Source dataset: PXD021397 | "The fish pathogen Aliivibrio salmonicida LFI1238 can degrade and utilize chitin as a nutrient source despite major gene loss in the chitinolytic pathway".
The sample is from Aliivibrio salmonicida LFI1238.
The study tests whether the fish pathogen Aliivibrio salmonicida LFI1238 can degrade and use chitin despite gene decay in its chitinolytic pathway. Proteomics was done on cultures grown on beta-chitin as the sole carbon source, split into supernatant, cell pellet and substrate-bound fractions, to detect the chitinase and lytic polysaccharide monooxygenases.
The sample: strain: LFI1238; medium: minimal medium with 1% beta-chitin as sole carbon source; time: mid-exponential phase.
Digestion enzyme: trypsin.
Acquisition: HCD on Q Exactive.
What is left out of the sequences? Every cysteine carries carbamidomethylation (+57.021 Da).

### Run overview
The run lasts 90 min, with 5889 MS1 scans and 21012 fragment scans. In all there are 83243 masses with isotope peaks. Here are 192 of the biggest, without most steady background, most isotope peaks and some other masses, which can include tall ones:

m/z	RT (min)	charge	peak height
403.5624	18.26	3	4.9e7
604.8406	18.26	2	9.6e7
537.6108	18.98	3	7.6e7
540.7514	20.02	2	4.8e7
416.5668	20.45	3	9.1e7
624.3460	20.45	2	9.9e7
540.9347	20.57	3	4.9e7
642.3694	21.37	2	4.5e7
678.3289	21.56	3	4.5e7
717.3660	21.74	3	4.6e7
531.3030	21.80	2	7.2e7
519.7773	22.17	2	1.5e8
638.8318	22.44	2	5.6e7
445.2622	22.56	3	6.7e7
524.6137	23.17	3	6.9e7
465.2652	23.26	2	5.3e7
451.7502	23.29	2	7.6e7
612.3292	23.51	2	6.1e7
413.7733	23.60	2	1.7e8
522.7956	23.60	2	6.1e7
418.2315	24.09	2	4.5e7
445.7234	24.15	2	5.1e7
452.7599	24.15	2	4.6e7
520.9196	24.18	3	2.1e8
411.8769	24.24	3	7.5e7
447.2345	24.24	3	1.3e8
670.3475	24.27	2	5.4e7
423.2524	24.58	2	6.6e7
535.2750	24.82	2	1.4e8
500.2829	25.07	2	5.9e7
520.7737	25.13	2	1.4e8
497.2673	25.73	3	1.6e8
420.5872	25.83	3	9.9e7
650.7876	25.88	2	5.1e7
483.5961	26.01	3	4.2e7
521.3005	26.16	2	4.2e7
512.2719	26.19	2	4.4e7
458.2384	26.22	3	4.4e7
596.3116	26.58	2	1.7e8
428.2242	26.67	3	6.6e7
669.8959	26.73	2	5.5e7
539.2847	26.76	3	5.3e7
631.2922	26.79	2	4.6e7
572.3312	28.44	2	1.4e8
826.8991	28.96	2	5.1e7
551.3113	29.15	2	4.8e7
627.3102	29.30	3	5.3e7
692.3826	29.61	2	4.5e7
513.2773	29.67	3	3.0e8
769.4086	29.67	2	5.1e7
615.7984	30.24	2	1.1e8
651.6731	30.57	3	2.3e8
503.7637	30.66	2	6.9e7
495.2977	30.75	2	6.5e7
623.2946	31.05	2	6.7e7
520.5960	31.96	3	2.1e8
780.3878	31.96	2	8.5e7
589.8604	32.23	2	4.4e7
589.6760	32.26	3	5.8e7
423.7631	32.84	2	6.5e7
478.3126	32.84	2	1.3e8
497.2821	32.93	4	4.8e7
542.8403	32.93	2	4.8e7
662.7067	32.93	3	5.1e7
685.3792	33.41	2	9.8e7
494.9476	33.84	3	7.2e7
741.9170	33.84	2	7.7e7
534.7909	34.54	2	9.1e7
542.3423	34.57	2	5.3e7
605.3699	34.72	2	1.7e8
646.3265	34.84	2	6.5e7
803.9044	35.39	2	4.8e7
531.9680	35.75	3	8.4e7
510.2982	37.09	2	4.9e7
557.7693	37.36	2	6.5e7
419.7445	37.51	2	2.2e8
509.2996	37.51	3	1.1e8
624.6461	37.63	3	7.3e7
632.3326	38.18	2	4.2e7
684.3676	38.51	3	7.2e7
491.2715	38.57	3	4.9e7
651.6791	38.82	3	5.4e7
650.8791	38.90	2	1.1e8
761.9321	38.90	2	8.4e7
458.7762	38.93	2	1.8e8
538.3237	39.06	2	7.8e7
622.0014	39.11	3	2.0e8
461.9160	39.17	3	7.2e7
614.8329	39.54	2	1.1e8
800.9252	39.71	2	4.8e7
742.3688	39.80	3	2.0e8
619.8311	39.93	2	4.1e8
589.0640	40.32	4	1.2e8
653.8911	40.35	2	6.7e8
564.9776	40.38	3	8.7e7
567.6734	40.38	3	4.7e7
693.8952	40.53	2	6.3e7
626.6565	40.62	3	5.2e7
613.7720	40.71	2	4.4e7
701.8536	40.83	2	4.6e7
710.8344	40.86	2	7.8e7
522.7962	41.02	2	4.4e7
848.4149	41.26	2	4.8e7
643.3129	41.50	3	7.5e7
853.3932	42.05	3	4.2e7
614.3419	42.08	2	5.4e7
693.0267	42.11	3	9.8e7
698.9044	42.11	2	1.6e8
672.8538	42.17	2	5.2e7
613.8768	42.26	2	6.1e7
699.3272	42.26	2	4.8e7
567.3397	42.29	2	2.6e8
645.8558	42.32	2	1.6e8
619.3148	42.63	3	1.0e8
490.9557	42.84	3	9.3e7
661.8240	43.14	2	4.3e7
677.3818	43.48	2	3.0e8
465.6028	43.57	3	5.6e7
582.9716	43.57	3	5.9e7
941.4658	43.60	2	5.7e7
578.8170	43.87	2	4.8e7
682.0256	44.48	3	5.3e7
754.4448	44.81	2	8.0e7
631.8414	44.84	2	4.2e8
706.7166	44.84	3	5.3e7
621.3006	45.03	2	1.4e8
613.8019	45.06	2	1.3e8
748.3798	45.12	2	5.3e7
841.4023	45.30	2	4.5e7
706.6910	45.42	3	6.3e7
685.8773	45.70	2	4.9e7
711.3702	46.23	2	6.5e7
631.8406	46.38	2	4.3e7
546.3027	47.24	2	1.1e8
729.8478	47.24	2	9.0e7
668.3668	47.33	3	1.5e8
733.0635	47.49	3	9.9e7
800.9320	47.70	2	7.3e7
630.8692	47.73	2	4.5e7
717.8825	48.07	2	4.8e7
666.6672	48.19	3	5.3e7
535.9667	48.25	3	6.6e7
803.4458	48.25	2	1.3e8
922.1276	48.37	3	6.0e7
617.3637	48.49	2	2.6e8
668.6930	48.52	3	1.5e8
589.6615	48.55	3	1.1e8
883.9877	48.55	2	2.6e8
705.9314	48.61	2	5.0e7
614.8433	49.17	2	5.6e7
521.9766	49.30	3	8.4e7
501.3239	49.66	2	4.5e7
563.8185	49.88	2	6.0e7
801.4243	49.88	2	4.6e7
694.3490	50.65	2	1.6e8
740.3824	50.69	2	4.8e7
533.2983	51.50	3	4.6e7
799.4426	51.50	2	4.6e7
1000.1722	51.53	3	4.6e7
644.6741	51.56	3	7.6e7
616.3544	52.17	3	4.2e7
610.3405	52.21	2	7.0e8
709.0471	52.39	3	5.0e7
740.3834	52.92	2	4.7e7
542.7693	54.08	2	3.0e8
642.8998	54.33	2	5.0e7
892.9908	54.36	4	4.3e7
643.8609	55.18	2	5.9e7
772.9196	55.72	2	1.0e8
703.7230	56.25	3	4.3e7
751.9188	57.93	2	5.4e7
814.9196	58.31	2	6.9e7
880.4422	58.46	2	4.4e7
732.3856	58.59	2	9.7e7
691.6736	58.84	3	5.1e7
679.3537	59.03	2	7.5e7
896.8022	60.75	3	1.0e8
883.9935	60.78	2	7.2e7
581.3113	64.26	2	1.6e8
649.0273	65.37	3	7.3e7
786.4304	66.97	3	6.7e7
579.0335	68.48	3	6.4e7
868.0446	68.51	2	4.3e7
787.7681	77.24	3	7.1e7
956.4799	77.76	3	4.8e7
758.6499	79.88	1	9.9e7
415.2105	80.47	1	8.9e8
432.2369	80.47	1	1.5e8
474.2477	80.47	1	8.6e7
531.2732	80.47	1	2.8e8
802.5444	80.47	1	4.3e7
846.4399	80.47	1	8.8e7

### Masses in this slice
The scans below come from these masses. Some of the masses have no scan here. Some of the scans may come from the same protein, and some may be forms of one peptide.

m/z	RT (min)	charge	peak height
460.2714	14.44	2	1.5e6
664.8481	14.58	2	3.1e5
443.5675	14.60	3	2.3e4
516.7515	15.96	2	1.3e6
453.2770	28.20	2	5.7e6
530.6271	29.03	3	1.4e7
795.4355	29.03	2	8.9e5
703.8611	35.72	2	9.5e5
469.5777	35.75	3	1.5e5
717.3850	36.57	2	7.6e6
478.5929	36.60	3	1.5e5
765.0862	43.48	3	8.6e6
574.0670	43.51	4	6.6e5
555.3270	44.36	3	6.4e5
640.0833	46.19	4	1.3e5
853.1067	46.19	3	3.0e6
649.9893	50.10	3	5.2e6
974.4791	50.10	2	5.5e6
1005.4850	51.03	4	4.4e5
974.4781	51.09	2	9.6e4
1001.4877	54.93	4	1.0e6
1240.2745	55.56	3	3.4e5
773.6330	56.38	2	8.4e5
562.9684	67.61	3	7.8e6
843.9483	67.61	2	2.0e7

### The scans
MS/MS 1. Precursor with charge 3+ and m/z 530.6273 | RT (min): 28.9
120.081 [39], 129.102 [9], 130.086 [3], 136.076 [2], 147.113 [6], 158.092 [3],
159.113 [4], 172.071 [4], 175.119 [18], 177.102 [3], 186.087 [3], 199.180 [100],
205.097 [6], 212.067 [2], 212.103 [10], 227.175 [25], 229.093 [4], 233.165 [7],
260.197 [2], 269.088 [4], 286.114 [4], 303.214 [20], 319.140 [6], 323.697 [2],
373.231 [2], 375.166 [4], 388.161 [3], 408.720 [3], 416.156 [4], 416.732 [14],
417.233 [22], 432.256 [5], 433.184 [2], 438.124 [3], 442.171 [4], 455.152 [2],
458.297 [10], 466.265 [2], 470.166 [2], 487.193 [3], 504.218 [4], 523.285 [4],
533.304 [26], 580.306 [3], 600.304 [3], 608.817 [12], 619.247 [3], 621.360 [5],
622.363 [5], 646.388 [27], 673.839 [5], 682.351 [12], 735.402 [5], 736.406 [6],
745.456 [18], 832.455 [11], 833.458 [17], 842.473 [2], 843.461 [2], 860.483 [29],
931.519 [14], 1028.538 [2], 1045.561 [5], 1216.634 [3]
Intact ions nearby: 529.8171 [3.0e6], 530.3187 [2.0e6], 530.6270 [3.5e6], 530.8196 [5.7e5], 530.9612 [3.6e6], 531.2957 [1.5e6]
Fragment annotation: y1 (175.119), y2 (303.214), y3 (432.256), y4 (533.304), y5 (646.388), y5^2+ (323.697), y6 (745.456), y6^2+ (373.231), y7 (860.483), y8 (931.519), y8^2+ (466.265), y9 (1045.561), y9^2+ (523.285), y10^2+ (580.306), y11 (1216.634), y11^2+ (608.817), y12^2+ (682.351), b2 (227.175), y1-NH3 (158.092), y7-H2O (842.473), y7-NH3 (843.461), y9-NH3 (1028.538), y11-NH3^2+ (600.304), y12-NH3^2+ (673.839), a2 (199.180), int(GN) (172.071), int(FG-CO) (177.102), int(NA) (186.087), int(FG) (205.097), int(NN) (229.093), int(GNN) (286.114), int(FGN) (319.140), int(FGNN) (433.184), imm F (120.081)
Sequence: LLFGNNADVITEKR
Chance of being right: 99%
Protein: Aminotransferase (aspC, B6EMI6)

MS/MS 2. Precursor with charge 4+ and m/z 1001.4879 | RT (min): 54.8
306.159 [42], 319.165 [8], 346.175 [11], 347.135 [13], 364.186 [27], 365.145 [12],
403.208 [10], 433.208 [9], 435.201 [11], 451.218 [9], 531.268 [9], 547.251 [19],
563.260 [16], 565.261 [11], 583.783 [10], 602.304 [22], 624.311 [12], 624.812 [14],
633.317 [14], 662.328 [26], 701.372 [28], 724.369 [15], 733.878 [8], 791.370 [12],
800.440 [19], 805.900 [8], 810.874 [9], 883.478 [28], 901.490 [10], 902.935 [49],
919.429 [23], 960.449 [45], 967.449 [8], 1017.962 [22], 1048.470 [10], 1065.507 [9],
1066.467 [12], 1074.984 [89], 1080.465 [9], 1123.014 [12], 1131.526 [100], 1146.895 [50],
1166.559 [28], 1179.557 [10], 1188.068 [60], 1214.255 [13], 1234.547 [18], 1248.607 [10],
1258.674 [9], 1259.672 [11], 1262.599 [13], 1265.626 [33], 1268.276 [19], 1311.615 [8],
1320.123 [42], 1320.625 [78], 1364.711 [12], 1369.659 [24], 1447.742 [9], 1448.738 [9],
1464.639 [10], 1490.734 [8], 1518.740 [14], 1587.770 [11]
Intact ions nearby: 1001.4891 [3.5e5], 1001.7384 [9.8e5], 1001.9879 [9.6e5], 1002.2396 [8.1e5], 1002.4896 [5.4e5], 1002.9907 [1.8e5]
Fragment annotation: y2 (306.159), y3 (435.201), y4 (563.260), y5 (662.328), y6 (791.370), y7 (919.429), y8 (1048.470), y9 (1234.547), y11 (1464.639), y12^2+ (810.874), y14^2+ (902.935), y15^2+ (960.449), y16^2+ (1017.962), y17^2+ (1074.984), y18^2+ (1131.526), y19^2+ (1188.068), y21^2+ (1320.123), y22^2+ (1369.659), y26^2+ (1518.740), y30^3+ (1146.895), y33^3+ (1268.276), b3 (364.186), b4 (451.218), b5 (565.261), b12 (1166.559), b12^2+ (583.783), b13 (1265.626), b13^2+ (633.317), y17-NH3^2+ (1066.467), y18-NH3^2+ (1123.014), y19-NH3^2+ (1179.557), y21-NH3^2+ (1311.615), b3-H2O (346.175), b4-H2O (433.208), b5-H2O (547.251), b13-NH3 (1248.607), b13-H2O^2+ (624.311), b15-H2O (1447.742), b15-H2O^2+ (724.369), b16-H2O^2+ (805.900), int(YSN-H2O) (347.135), int(YSN) (365.145), int(PPAH) (403.208), int(PPAHGA) (531.268), b13-H2O^2+ M+1 (624.812), y21^2+ M+1 (1320.625), b15-H2O M+1 (1448.738)
Sequence: SIYSNPPAHGAAVVTYILNDDALRTEWEQEVQEMR
Chance of being right: 99%
Protein: Aminotransferase (aspC, B6EMI6)

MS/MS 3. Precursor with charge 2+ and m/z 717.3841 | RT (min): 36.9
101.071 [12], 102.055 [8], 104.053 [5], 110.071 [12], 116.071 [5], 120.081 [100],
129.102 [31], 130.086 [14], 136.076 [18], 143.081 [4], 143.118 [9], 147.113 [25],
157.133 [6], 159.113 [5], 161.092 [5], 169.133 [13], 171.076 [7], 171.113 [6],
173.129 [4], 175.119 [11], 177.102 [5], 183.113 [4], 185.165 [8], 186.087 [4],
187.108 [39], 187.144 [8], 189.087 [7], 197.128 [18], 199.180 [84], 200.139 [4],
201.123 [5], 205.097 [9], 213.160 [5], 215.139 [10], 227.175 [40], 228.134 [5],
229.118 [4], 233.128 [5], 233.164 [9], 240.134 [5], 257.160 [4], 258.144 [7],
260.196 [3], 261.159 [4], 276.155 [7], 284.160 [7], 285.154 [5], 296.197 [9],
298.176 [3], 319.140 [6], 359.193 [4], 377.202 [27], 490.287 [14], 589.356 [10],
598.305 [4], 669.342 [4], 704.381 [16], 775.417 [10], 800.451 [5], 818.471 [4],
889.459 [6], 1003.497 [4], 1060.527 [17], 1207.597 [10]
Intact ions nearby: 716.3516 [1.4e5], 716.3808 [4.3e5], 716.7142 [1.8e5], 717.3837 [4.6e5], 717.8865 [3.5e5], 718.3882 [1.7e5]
Compared with scan 1, this peptide measures about 156.11 Da lighter. Recurring here: that scan's b2. Moved by the same mass: scan 1's y2 to 147.113 (y1 here), y3 to 276.155 (y2 here), y4 to 377.202 (y3 here), y5 to 490.287 (y4 here), y6 to 589.356 (y5 here).
Fragment annotation: y1 (147.113), y2 (276.155), y3 (377.202), y4 (490.287), y5 (589.356), y6 (704.381), y7 (775.417), y8 (889.459), y9 (1003.497), y10 (1060.527), y11 (1207.597), b2 (227.175), y1-H2O (129.102), y1-NH3 (130.086), y2-H2O (258.144), y3-H2O (359.193), a2 (199.180), int(FG-CO) (177.102), int(VI-CO) (185.165), int(NA) (186.087), int(IT-CO) (187.144), int(IT-H2O) (197.128), int(FG) (205.097), int(VI) (213.160), int(IT) (215.139), int(LF-CO) (233.164), int(LF) (261.159), int(FGN) (319.140), imm E (102.055), imm F (120.081)
Sequence: LLFGNNADVITEK
Chance of being right: 99%
Protein: Aminotransferase (aspC, B6EMI6)

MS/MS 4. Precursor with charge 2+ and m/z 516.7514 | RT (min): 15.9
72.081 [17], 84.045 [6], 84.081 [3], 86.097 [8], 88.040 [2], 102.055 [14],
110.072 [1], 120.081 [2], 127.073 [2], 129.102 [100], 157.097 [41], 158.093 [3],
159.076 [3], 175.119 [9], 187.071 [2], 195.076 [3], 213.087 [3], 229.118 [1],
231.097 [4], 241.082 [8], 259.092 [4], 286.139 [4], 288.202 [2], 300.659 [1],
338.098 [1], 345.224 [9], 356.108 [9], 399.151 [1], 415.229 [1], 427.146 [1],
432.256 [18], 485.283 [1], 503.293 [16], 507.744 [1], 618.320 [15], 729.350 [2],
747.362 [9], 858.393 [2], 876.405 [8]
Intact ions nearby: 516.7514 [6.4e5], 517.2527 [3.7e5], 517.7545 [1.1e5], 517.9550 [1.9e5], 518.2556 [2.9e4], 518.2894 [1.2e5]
Fragment annotation: y1 (175.119), y2 (288.202), y3 (345.224), y4 (432.256), y5 (503.293), y6 (618.320), y7 (747.362), y8 (876.405), b2 (157.097), b3 (286.139), y1-NH3 (158.093), y4-NH3 (415.229), y5-H2O (485.283), y6-H2O^2+ (300.659), y7-H2O (729.350), a2 (129.102), precursor-H2O^2+ (507.744), int(AS) (159.076), int(DA) (187.071), int(VE) (229.118), int(EE-CO) (231.097), int(EE-H2O) (241.082), int(EE) (259.092), imm V (72.081), imm E-H2O (84.045), imm L/I (86.097), imm D (88.040), imm E (102.055)
Sequence: GVEEDASGLR
Chance of being right: 99%
Protein: Aminotransferase (aspC, B6EMI6)

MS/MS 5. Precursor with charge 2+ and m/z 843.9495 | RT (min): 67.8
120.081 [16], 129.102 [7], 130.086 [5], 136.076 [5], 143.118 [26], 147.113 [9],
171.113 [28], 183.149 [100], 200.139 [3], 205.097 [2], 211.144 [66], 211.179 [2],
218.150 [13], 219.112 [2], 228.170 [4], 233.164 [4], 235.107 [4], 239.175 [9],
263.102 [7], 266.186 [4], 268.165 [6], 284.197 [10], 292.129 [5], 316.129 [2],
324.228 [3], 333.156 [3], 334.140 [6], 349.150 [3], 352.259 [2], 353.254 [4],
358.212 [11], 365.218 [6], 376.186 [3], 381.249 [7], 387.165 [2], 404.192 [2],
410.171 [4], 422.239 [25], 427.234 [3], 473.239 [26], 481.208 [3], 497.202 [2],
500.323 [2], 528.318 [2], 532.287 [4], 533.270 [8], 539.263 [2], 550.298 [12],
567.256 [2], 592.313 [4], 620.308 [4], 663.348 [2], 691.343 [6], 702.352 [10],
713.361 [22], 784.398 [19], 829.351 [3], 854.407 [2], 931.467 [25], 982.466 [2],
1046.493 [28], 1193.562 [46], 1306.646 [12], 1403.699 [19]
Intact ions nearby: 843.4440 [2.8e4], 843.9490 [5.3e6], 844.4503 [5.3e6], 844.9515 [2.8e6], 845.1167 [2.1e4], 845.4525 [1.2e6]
Fragment annotation: y1 (147.113), y2 (218.150), y3 (365.218), y4 (422.239), y5 (550.298), y6 (713.361), y7 (784.398), y8 (931.467), y9 (1046.493), y10 (1193.562), y11 (1306.646), y12 (1403.699), y12^2+ (702.352), b2 (171.113), b3 (284.197), b4 (381.249), y1-H2O (129.102), y1-NH3 (130.086), y2-H2O (200.139), y5-NH3 (533.270), b3-H2O (266.186), a2 (143.118), a4 (353.254), int(LP-CO) (183.149), int(GF) (205.097), int(LP) (211.144), int(FA) (219.112), int(AY) (235.107), int(FD) (263.102), int(YQ) (292.129), int(LLP) (324.228), int(QGF) (333.156), int(DFA) (334.140), int(YQG) (349.150), int(PLF) (358.212), int(LFD) (376.186), int(QGFA) (404.192), int(FDF) (410.171), int(PLFD) (473.239), int(FDFA) (481.208), int(DFAY) (497.202), int(PLFDF) (620.308), int(PLFDFA) (691.343), imm F (120.081), imm Y (136.076)
Sequence: GLLPLFDFAYQGFAK
Chance of being right: 99%
Protein: Aminotransferase (aspC, B6EMI6)

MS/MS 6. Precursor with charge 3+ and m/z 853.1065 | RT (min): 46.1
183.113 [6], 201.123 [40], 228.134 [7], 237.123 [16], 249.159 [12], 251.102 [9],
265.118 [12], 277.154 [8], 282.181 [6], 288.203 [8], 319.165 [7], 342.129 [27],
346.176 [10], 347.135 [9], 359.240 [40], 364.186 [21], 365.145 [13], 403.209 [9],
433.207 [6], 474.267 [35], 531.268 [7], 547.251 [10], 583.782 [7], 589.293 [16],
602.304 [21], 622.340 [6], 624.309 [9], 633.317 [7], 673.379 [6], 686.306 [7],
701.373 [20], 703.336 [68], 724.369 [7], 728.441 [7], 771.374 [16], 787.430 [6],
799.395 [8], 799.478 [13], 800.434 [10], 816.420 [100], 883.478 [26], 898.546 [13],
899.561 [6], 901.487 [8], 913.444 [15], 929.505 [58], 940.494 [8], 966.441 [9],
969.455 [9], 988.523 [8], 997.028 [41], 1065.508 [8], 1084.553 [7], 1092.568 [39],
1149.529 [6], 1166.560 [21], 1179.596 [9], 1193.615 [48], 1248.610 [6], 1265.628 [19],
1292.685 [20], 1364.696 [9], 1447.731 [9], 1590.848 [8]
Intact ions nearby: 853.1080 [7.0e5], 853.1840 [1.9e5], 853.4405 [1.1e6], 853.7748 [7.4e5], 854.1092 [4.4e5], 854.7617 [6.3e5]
Compared with scan 2, this peptide measures about 1445.62 Da lighter. Recurring here: that scan's b3, b12, b12^2+, b13 and b13^2+.
Fragment annotation: y2 (288.203), y3 (359.240), y4 (474.267), y5 (589.293), y6 (703.336), y7 (816.420), y8 (929.505), y9 (1092.568), y10 (1193.615), y11 (1292.685), y15 (1590.848), y19^2+ (997.028), b2 (201.123), b3 (364.186), b12 (1166.560), b12^2+ (583.782), b13 (1265.628), b13^2+ (633.317), b14 (1364.696), y6-NH3 (686.306), y7-NH3 (799.395), y19-NH3^2+ (988.523), b2-H2O (183.113), b3-H2O (346.176), b4-H2O (433.207), b5-H2O (547.251), b12-NH3 (1149.529), b13-NH3 (1248.610), b13-H2O^2+ (624.309), b15-H2O (1447.731), b15-H2O^2+ (724.369), int(LN) (228.134), int(TY-CO) (237.123), int(IY-CO) (249.159), int(YS) (251.102), int(TY) (265.118), int(IY) (277.154), int(YSN-H2O) (347.135), int(YSN) (365.145), int(PPAH) (403.209), int(PPAHGA) (531.268)
Sequence: SIYSNPPAHGAAVVTYILNDDALR
Chance of being right: 99%
Protein: Aminotransferase (aspC, B6EMI6)

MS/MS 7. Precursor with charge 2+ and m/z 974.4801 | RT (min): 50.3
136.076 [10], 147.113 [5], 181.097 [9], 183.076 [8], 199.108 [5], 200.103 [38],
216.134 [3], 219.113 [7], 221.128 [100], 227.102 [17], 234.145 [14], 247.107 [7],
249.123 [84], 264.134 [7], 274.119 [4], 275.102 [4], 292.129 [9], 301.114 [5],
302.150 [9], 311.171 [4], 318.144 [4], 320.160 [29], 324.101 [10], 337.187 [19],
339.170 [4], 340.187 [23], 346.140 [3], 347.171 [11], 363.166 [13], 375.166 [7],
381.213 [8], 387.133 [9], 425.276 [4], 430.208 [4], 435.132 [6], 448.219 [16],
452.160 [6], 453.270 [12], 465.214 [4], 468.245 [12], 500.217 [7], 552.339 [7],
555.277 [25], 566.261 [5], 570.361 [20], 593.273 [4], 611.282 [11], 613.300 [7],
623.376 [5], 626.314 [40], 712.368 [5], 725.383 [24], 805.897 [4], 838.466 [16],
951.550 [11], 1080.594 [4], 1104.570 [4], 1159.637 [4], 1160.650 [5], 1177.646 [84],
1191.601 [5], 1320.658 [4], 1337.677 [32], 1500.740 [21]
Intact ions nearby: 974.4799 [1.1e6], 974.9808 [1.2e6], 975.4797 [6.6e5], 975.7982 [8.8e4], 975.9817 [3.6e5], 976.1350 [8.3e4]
Fragment annotation: y1 (147.113), y2 (234.145), y3 (381.213), y4 (468.245), y5 (555.277), y6 (626.314), y7 (725.383), y8 (838.466), y9 (951.550), y10 (1080.594), y11 (1177.646), y12 (1337.677), y13 (1500.740), b2 (249.123), b3 (320.160), b4 (448.219), b5 (611.282), y2-H2O (216.134), y11-H2O (1159.637), y12-NH3 (1320.658), y14-H2O^2+ (805.897), b3-H2O (302.150), b4-H2O (430.208), b5-H2O (593.273), a2 (221.128), int(PE-CO) (199.108), int(AQ) (200.103), int(FA) (219.113), int(PE) (227.102), int(QY-CO) (264.134), int(QY) (292.129), int(YC) (324.101), int(PEL) (340.187), int(FAQ) (347.171), int(AQY) (363.166), int(CPE) (387.133), int(QYC) (452.160), int(PELL) (453.270), int(CPEL) (500.217), int(PELLV) (552.339), int(PELLVA) (623.376), imm Y (136.076), y11-H2O M+1 (1160.650)
Sequence: TFAQYCPELLVASSFSK
Chance of being right: 99%
Protein: Aminotransferase (aspC, B6EMI6)

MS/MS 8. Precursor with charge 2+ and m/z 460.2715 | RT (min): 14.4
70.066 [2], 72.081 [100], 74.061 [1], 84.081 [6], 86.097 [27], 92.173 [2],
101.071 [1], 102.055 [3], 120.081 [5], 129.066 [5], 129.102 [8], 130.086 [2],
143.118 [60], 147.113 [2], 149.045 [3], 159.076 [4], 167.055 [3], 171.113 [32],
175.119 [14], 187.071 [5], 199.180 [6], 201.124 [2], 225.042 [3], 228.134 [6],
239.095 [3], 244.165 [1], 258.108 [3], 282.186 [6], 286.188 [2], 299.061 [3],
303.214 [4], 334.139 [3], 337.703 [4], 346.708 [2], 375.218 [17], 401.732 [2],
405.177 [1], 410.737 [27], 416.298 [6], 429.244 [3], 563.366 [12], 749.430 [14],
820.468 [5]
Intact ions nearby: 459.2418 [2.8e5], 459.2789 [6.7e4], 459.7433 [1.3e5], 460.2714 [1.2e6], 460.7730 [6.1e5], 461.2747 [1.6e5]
Fragment annotation: y1 (175.119), y2 (303.214), y3 (416.298), y4 (563.366), y4^2+ (282.186), y5^2+ (346.708), y6 (749.430), y6^2+ (375.218), y7 (820.468), y7^2+ (410.737), b2 (171.113), b3 (228.134), y2-NH3 (286.188), y5-H2O^2+ (337.703), y7-H2O^2+ (401.732), a2 (143.118), int(AG-CO) (101.071), int(AG) (129.066), int(GE-CO) (159.076), int(GE) (187.071), int(AGE) (258.108), int(GEF) (334.139), int(AGEF) (405.177), imm V (72.081), imm K-NH3 (84.081), imm L/I (86.097), imm E (102.055), imm F (120.081)
Sequence: VAGEFIKR
Chance of being right: 99%
Protein: Aminotransferase (aspC, B6EMI6)

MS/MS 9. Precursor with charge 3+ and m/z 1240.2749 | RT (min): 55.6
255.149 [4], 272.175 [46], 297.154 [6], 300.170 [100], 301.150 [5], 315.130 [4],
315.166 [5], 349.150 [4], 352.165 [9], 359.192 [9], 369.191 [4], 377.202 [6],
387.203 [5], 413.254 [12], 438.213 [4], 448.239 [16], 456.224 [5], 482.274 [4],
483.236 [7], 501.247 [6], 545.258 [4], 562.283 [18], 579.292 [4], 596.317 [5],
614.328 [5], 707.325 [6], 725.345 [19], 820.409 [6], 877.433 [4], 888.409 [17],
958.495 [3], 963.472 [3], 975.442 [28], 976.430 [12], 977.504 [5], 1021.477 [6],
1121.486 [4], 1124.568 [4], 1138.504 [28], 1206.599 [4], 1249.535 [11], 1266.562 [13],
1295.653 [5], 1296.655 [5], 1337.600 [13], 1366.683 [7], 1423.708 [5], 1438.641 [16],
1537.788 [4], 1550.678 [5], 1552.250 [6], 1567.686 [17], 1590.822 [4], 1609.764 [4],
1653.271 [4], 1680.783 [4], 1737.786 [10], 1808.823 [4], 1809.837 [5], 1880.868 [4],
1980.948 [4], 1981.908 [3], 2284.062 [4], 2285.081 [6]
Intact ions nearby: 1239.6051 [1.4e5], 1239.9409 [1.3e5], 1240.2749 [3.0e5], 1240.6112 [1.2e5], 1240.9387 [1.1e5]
Fragment annotation: y3 (377.202), y4 (448.239), y5 (562.283), y6 (725.345), y7 (888.409), y8 (975.442), y9 (1138.504), y10 (1266.562), y11 (1337.600), y12 (1438.641), y13 (1567.686), y14 (1680.783), y15 (1737.786), y16 (1808.823), y21 (2284.062), y28^2+ (1552.250), b2 (300.170), b3 (413.254), b5 (614.328), y3-H2O (359.192), y5-NH3 (545.258), y9-NH3 (1121.486), y10-NH3 (1249.535), y13-NH3 (1550.678), b4-H2O (482.274), b5-H2O (596.317), a2 (272.175), int(ISN-H2O) (297.154), int(TAQ) (301.150), int(NAE) (315.130), int(ISN) (315.166), int(YNA) (349.150), int(WIS-H2O) (369.191), int(WIS) (387.203), int(PTWA) (456.224), int(WISN) (501.247), int(PTWANH) (707.325), y16 M+1 (1809.837), y21 M+1 (2285.081)
Sequence: IWISNPTWANHIGVFTAAGIETAQYSYYNAETK via the M+2 peak
Chance of being right: 70%
Other candidates: IWISNPTWAN(+0.98)HIGVFTAAGIETAQYSYYNAETK via the M+1 peak (prob. 30%)
The 1 Da shift has two readings: isotope or deamidation.
Protein: Aminotransferase (aspC, B6EMI6)

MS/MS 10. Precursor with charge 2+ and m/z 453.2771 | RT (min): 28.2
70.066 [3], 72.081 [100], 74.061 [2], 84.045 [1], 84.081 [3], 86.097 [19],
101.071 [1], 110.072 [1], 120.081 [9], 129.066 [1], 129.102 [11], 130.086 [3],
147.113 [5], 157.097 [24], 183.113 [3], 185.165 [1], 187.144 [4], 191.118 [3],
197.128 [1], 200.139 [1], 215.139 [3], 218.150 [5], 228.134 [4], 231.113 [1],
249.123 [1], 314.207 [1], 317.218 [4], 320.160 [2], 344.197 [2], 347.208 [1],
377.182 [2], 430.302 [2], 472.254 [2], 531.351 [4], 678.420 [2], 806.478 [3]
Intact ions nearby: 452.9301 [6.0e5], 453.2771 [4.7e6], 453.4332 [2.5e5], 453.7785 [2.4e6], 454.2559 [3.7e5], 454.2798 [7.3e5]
Fragment annotation: y1 (147.113), y2 (218.150), y3 (317.218), y4 (430.302), y5 (531.351), y6 (678.420), y8 (806.478), b2 (157.097), b3 (228.134), y1-NH3 (130.086), a2 (129.102), a3 (200.139), int(GA-CO) (101.071), int(GA) (129.066), int(TL-CO) (187.144), int(TL-H2O) (197.128), int(TL) (215.139), int(FT-H2O) (231.113), int(FT) (249.123), int(TLV) (314.207), int(AFT) (320.160), int(GAFT) (377.182), imm V (72.081), imm T (74.061), imm K-NH3 (84.081), imm L/I (86.097), imm F (120.081)
Sequence: VGAFTLVAK
Chance of being right: 99%
Protein: Aminotransferase (aspC, B6EMI6)

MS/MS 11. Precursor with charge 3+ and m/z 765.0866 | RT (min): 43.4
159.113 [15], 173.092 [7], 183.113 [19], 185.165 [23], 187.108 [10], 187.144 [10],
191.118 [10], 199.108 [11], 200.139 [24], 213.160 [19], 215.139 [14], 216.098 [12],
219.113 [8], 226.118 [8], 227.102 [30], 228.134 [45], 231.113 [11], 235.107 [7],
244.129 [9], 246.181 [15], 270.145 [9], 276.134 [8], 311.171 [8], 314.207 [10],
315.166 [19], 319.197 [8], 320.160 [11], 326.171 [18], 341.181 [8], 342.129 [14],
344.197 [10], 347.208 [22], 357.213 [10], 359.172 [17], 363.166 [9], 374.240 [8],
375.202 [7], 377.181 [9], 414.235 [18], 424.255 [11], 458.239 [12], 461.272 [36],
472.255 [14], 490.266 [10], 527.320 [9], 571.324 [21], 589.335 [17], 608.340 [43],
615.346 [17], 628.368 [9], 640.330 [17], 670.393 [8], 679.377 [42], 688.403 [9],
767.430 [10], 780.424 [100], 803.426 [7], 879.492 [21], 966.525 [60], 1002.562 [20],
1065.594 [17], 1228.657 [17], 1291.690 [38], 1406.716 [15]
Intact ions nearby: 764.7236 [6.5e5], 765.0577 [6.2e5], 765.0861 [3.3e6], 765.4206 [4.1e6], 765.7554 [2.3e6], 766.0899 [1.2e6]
Fragment annotation: y2 (246.181), y3 (374.240), y4 (461.272), y5 (608.340), y6 (679.377), y7 (780.424), y8 (879.492), y9 (966.525), y10 (1065.594), y12 (1291.690), y13 (1406.716), y15^2+ (803.426), b3 (228.134), b4 (375.202), b6 (589.335), b7 (688.403), b10 (1002.562), b12 (1228.657), y3-NH3 (357.213), b5-H2O (458.239), b6-H2O (571.324), b7-H2O (670.393), a3 (200.139), a4 (347.208), int(VS-CO) (159.113), int(TA) (173.092), int(LV-CO) (185.165), int(VS) (187.108), int(TL-CO) (187.144), int(AF-CO) (191.118), int(PE-CO) (199.108), int(LV) (213.160), int(TL) (215.139), int(SQ) (216.098), int(AF) (219.113), int(PE) (227.102), int(FS) (235.107), int(KD) (244.129), int(GAF) (276.134), int(TLV) (314.207), int(AKD) (315.166), int(AFT) (320.160), int(PEV) (326.171), int(KDP) (341.181), int(DPE) (342.129), int(FSQ) (363.166), int(GAFT) (377.181), int(VAKD) (414.235)
Sequence: VGAFTLVAKDPEVSVTAFSQVK
Chance of being right: 99%
Protein: Aminotransferase (aspC, B6EMI6)

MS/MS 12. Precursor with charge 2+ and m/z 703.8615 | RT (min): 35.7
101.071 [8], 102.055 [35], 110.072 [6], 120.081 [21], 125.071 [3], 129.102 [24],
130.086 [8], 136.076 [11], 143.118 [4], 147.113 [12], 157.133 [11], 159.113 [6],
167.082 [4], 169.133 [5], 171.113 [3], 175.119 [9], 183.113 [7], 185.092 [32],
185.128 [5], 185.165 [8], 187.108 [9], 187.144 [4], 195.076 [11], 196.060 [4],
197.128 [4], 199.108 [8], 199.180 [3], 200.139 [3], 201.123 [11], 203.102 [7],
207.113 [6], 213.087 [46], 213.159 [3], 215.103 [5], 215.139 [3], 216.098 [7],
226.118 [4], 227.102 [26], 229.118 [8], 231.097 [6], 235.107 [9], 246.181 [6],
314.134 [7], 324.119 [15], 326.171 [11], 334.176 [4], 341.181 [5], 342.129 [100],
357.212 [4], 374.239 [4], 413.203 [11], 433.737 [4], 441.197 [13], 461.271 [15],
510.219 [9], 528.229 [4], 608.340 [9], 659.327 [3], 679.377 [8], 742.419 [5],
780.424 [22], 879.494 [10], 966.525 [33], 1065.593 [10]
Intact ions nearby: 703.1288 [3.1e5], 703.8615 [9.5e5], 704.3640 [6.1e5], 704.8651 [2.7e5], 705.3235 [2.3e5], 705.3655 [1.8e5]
Against scan 11, the neutral mass is about 886.53 Da lighter. The peaks in common include that scan's y3, y4, y5, y6, y7, y8, y9 and y10. Shifted by that mass: scan 11's b12 to 342.129 (b3 here).
Fragment annotation: y1 (147.113), y2 (246.181), y3 (374.239), y4 (461.271), y5 (608.340), y6 (679.377), y7 (780.424), y8 (879.494), y9 (966.525), y10 (1065.593), b2 (213.087), b3 (342.129), b4 (441.197), b5 (528.229), y1-H2O (129.102), y1-NH3 (130.086), y3-NH3 (357.212), b2-H2O (195.076), b3-H2O (324.119), b5-H2O (510.219), a2 (185.092), a3 (314.134), a4 (413.203), int(VS-CO) (159.113), int(VT-H2O) (183.113), int(VS) (187.108), int(PE-CO) (199.108), int(VT) (201.123), int(FS-CO) (207.113), int(SQ) (216.098), int(PE) (227.102), int(EV) (229.118), int(FS) (235.107), int(PEV) (326.171), imm Q (101.071), imm E (102.055), imm F (120.081)
Sequence: DPEVSVTAFSQVK
Chance of being right: 99%
Protein: Aminotransferase (aspC, B6EMI6)

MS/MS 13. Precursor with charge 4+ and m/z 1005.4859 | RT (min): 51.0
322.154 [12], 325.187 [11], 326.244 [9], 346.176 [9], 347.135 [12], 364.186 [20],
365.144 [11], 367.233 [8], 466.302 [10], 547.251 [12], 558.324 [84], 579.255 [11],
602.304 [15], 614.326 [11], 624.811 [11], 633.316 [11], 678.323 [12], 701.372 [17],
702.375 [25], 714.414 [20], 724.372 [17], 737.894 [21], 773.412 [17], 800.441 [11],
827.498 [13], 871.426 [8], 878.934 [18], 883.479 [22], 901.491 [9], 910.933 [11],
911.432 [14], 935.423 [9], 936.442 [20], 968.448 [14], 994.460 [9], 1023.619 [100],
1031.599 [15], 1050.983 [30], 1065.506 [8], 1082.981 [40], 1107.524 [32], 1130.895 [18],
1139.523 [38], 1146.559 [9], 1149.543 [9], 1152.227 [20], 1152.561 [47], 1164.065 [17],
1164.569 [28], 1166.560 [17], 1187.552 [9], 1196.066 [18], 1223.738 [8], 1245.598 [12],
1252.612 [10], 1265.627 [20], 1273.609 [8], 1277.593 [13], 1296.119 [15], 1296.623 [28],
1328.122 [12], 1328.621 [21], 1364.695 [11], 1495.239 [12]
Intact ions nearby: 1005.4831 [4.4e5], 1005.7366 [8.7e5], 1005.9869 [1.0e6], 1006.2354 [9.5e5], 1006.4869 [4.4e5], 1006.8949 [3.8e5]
Compared with scan 2, the neutral mass is about 15.99 Da heavier. The peaks in common include that scan's b3, b12, b13 and b13^2+. Moved by the same mass, divided by the ion's charge: that scan's y2 to 322.154, y4 to 579.255, y5 to 678.323, y7 to 935.423, y14^2+ to 910.933.
Fragment annotation: y2 (322.154), y4 (579.255), y5 (678.323), y7 (935.423), y14^2+ (910.933), y15^2+ (968.448), y17^2+ (1082.981), y18^2+ (1139.523), y19^2+ (1196.066), y20^2+ (1277.593), y21^2+ (1328.122), y30^3+ (1152.227), y33^3+ (1273.609), b3 (364.186), b12 (1166.560), b13 (1265.627), b13^2+ (633.316), b14 (1364.695), y5-CH4SO (614.326), y7-CH4SO (871.426), y14-CH4SO^2+ (878.934), y15-CH4SO^2+ (936.442), y17-CH4SO^2+ (1050.983), y18-CH4SO^2+ (1107.524), y19-CH4SO^2+ (1164.065), y19-NH3^2+ (1187.552), y20-CH4SO^2+ (1245.598), y21-CH4SO^2+ (1296.119), b3-H2O (346.176), b5-H2O (547.251), b15-H2O^2+ (724.372), int(YSN-H2O) (347.135), int(YSN) (365.144), y14^2+ M+1 (911.432), y30^3+ M+1 (1152.561), y19-CH4SO^2+ M+1 (1164.569), y21-CH4SO^2+ M+1 (1296.623), y21^2+ M+1 (1328.621)
Sequence: SIYSNPPAHGAAVVTYILNDDALRTEWEQEVQEM(+15.99)R
Chance of being right: 90%
Protein: Aminotransferase (aspC, B6EMI6)

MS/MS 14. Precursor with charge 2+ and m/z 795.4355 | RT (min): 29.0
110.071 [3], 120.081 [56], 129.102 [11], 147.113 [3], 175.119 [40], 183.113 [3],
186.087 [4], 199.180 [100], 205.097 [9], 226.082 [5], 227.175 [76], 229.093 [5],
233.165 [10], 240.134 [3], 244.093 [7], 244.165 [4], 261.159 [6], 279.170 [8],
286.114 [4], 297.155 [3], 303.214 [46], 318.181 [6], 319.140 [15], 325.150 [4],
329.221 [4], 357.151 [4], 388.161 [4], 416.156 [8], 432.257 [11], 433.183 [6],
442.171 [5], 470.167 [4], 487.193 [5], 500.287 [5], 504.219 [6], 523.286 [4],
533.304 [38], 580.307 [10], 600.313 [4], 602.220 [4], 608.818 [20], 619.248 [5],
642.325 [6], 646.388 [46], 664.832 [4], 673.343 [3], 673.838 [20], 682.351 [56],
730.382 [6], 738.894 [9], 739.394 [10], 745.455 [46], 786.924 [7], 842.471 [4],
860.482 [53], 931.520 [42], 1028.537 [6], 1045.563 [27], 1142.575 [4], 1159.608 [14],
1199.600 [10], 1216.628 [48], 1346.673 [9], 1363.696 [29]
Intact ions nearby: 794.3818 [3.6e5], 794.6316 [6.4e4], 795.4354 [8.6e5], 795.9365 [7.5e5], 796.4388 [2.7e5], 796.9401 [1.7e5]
The same neutral mass as scan 1, in a different charge state and at about the same time. Recurring here: scan 1's y7, y8, y9, y9^2+, y10^2+, y11, y11^2+ and y12^2+.
Fragment annotation: y1 (175.119), y2 (303.214), y3 (432.257), y4 (533.304), y5 (646.388), y6 (745.455), y7 (860.482), y8 (931.520), y9 (1045.563), y9^2+ (523.286), y10 (1159.608), y10^2+ (580.307), y11 (1216.628), y11^2+ (608.818), y12 (1363.696), y12^2+ (682.351), y13^2+ (738.894), b2 (227.175), b7 (730.382), y7-H2O (842.471), y9-NH3 (1028.537), y10-NH3 (1142.575), y11-NH3 (1199.600), y12-NH3 (1346.673), y12-H2O^2+ (673.343), y12-NH3^2+ (673.838), b6-NH3 (642.325), a2 (199.180), precursor-NH3^2+ (786.924), int(NA) (186.087), int(FG) (205.097), int(NN) (229.093), int(LF-CO) (233.165), int(LF) (261.159), int(GNN) (286.114), int(LFG) (318.181), int(FGN) (319.140), int(GNNA) (357.151), int(FGNN) (433.183), imm F (120.081), y13^2+ M+1 (739.394)
Sequence: LLFGNNADVITEKR
Chance of being right: 99%
Protein: Aminotransferase (aspC, B6EMI6)

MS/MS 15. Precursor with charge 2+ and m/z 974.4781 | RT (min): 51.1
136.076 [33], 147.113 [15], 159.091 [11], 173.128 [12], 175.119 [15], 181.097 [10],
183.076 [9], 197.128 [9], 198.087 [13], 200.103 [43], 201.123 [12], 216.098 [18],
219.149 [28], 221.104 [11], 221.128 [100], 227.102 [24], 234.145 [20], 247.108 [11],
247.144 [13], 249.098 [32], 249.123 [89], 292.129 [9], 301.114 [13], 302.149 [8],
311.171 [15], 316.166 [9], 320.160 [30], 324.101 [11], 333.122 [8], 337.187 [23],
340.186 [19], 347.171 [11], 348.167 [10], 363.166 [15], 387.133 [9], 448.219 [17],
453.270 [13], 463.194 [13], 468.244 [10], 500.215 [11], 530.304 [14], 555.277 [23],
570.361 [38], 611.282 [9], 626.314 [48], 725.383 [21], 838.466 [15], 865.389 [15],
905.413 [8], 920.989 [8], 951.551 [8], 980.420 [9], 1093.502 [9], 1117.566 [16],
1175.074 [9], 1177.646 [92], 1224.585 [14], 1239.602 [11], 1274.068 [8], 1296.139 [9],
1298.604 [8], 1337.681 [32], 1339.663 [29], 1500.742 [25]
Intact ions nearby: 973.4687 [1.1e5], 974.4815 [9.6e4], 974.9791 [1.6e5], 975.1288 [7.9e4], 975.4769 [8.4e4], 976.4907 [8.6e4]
Same precursor as scan 7. The peaks in common include scan 7's y5, y6, y7, y8, y9, y11, y12 and y13.
Fragment annotation: y1 (147.113), y2 (234.145), y4 (468.244), y5 (555.277), y6 (626.314), y7 (725.383), y8 (838.466), y9 (951.551), y11 (1177.646), y12 (1337.681), y13 (1500.742), b2 (249.123), b3 (320.160), b4 (448.219), b5 (611.282), b3-H2O (302.149), a2 (221.128), int(AQ) (200.103), int(PE) (227.102), int(QY) (292.129), int(YC) (324.101), int(PEL) (340.186), int(FAQ) (347.171), int(AQY) (363.166), int(CPE) (387.133), int(PELL) (453.270), int(CPEL) (500.215), imm Y (136.076)
Sequence: TFAQYCPELLVASSFSK
Chance of being right: 99%
Protein: Aminotransferase (aspC, B6EMI6)

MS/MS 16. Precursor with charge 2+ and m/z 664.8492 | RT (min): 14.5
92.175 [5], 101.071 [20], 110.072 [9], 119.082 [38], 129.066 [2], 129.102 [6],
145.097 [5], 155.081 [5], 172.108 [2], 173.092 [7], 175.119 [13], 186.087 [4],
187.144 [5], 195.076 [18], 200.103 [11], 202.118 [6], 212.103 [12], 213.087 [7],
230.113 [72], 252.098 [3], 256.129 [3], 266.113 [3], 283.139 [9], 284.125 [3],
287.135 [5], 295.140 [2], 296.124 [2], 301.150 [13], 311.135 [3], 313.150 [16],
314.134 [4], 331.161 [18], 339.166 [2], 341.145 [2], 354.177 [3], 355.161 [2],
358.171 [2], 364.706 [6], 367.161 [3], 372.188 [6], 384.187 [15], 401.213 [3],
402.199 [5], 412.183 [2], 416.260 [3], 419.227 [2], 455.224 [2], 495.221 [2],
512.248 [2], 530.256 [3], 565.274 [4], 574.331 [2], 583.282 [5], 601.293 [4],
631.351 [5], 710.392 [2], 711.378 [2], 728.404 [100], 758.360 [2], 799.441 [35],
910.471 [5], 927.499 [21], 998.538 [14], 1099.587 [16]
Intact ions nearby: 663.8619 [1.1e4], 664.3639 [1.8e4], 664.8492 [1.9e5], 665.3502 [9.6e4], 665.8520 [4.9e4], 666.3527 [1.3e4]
Fragment annotation: y1 (175.119), y4 (416.260), y6 (574.331), y7 (631.351), y8 (728.404), y8^2+ (364.706), y9 (799.441), y10 (927.499), y11 (998.538), y12 (1099.587), b2 (230.113), b3 (331.161), b4 (402.199), b5 (530.256), b6 (601.293), y8-H2O (710.392), y8-NH3 (711.378), y10-NH3 (910.471), b2-H2O (212.103), b2-NH3 (213.087), b3-H2O (313.150), b3-NH3 (314.134), b4-H2O (384.187), b5-H2O (512.248), b6-H2O (583.282), a2 (202.118), int(GA) (129.066), int(TA-CO) (145.097), int(PG) (155.081), int(AQ-CO) (172.108), int(TA) (173.092), int(AQ) (200.103), int(APGG) (283.139), int(GTGA) (287.135), int(QTA) (301.150), int(QAPG) (354.177), int(TAQA) (372.188), imm Q (101.071)
Sequence: TQTAQAPGGTGALR
Chance of being right: 99%
Protein: Aminotransferase (aspC, B6EMI6)

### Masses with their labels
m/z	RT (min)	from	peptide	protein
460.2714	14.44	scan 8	VAGEFIKR	aspC
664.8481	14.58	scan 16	TQTAQAPGGTGALR	aspC
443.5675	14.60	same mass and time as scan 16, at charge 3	TQTAQAPGGTGALR	aspC
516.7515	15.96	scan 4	GVEEDASGLR	aspC
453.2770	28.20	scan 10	VGAFTLVAK	aspC
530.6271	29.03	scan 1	LLFGNNADVITEKR	aspC
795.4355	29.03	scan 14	LLFGNNADVITEKR	aspC
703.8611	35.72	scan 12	DPEVSVTAFSQVK	aspC
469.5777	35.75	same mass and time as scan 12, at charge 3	DPEVSVTAFSQVK	aspC
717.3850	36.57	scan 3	LLFGNNADVITEK	aspC
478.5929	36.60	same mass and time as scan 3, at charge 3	LLFGNNADVITEK	aspC
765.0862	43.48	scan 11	VGAFTLVAKDPEVSVTAFSQVK	aspC
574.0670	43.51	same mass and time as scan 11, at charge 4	VGAFTLVAKDPEVSVTAFSQVK	aspC
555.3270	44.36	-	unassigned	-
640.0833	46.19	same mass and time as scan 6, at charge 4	SIYSNPPAHGAAVVTYILNDDALR	aspC
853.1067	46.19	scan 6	SIYSNPPAHGAAVVTYILNDDALR	aspC
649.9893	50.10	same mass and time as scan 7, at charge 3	TFAQYCPELLVASSFSK	aspC
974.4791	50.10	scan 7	TFAQYCPELLVASSFSK	aspC
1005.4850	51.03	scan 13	SIYSNPPAHGAAVVTYILNDDALRTEWEQEVQEM(+15.99)R	aspC
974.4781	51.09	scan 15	TFAQYCPELLVASSFSK	aspC
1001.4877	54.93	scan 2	SIYSNPPAHGAAVVTYILNDDALRTEWEQEVQEMR	aspC
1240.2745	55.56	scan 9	IWISNPTWANHIGVFTAAGIETAQYSYYNAETK via the M+2 peak (uncertain)	aspC
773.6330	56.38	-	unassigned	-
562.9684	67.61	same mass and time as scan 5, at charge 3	GLLPLFDFAYQGFAK	aspC
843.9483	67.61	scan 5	GLLPLFDFAYQGFAK	aspC

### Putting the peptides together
- Scans 1, 2, 3, 4, 5, 6, 7, 8, 9, 10, 11, 12, 13, 14, 15 and 16: 13 peptides of Aminotransferase (aspC, B6EMI6). These scans cover residues 84-119, 126-158, 208-249, 258-279 and 284-318 of its 399 residues.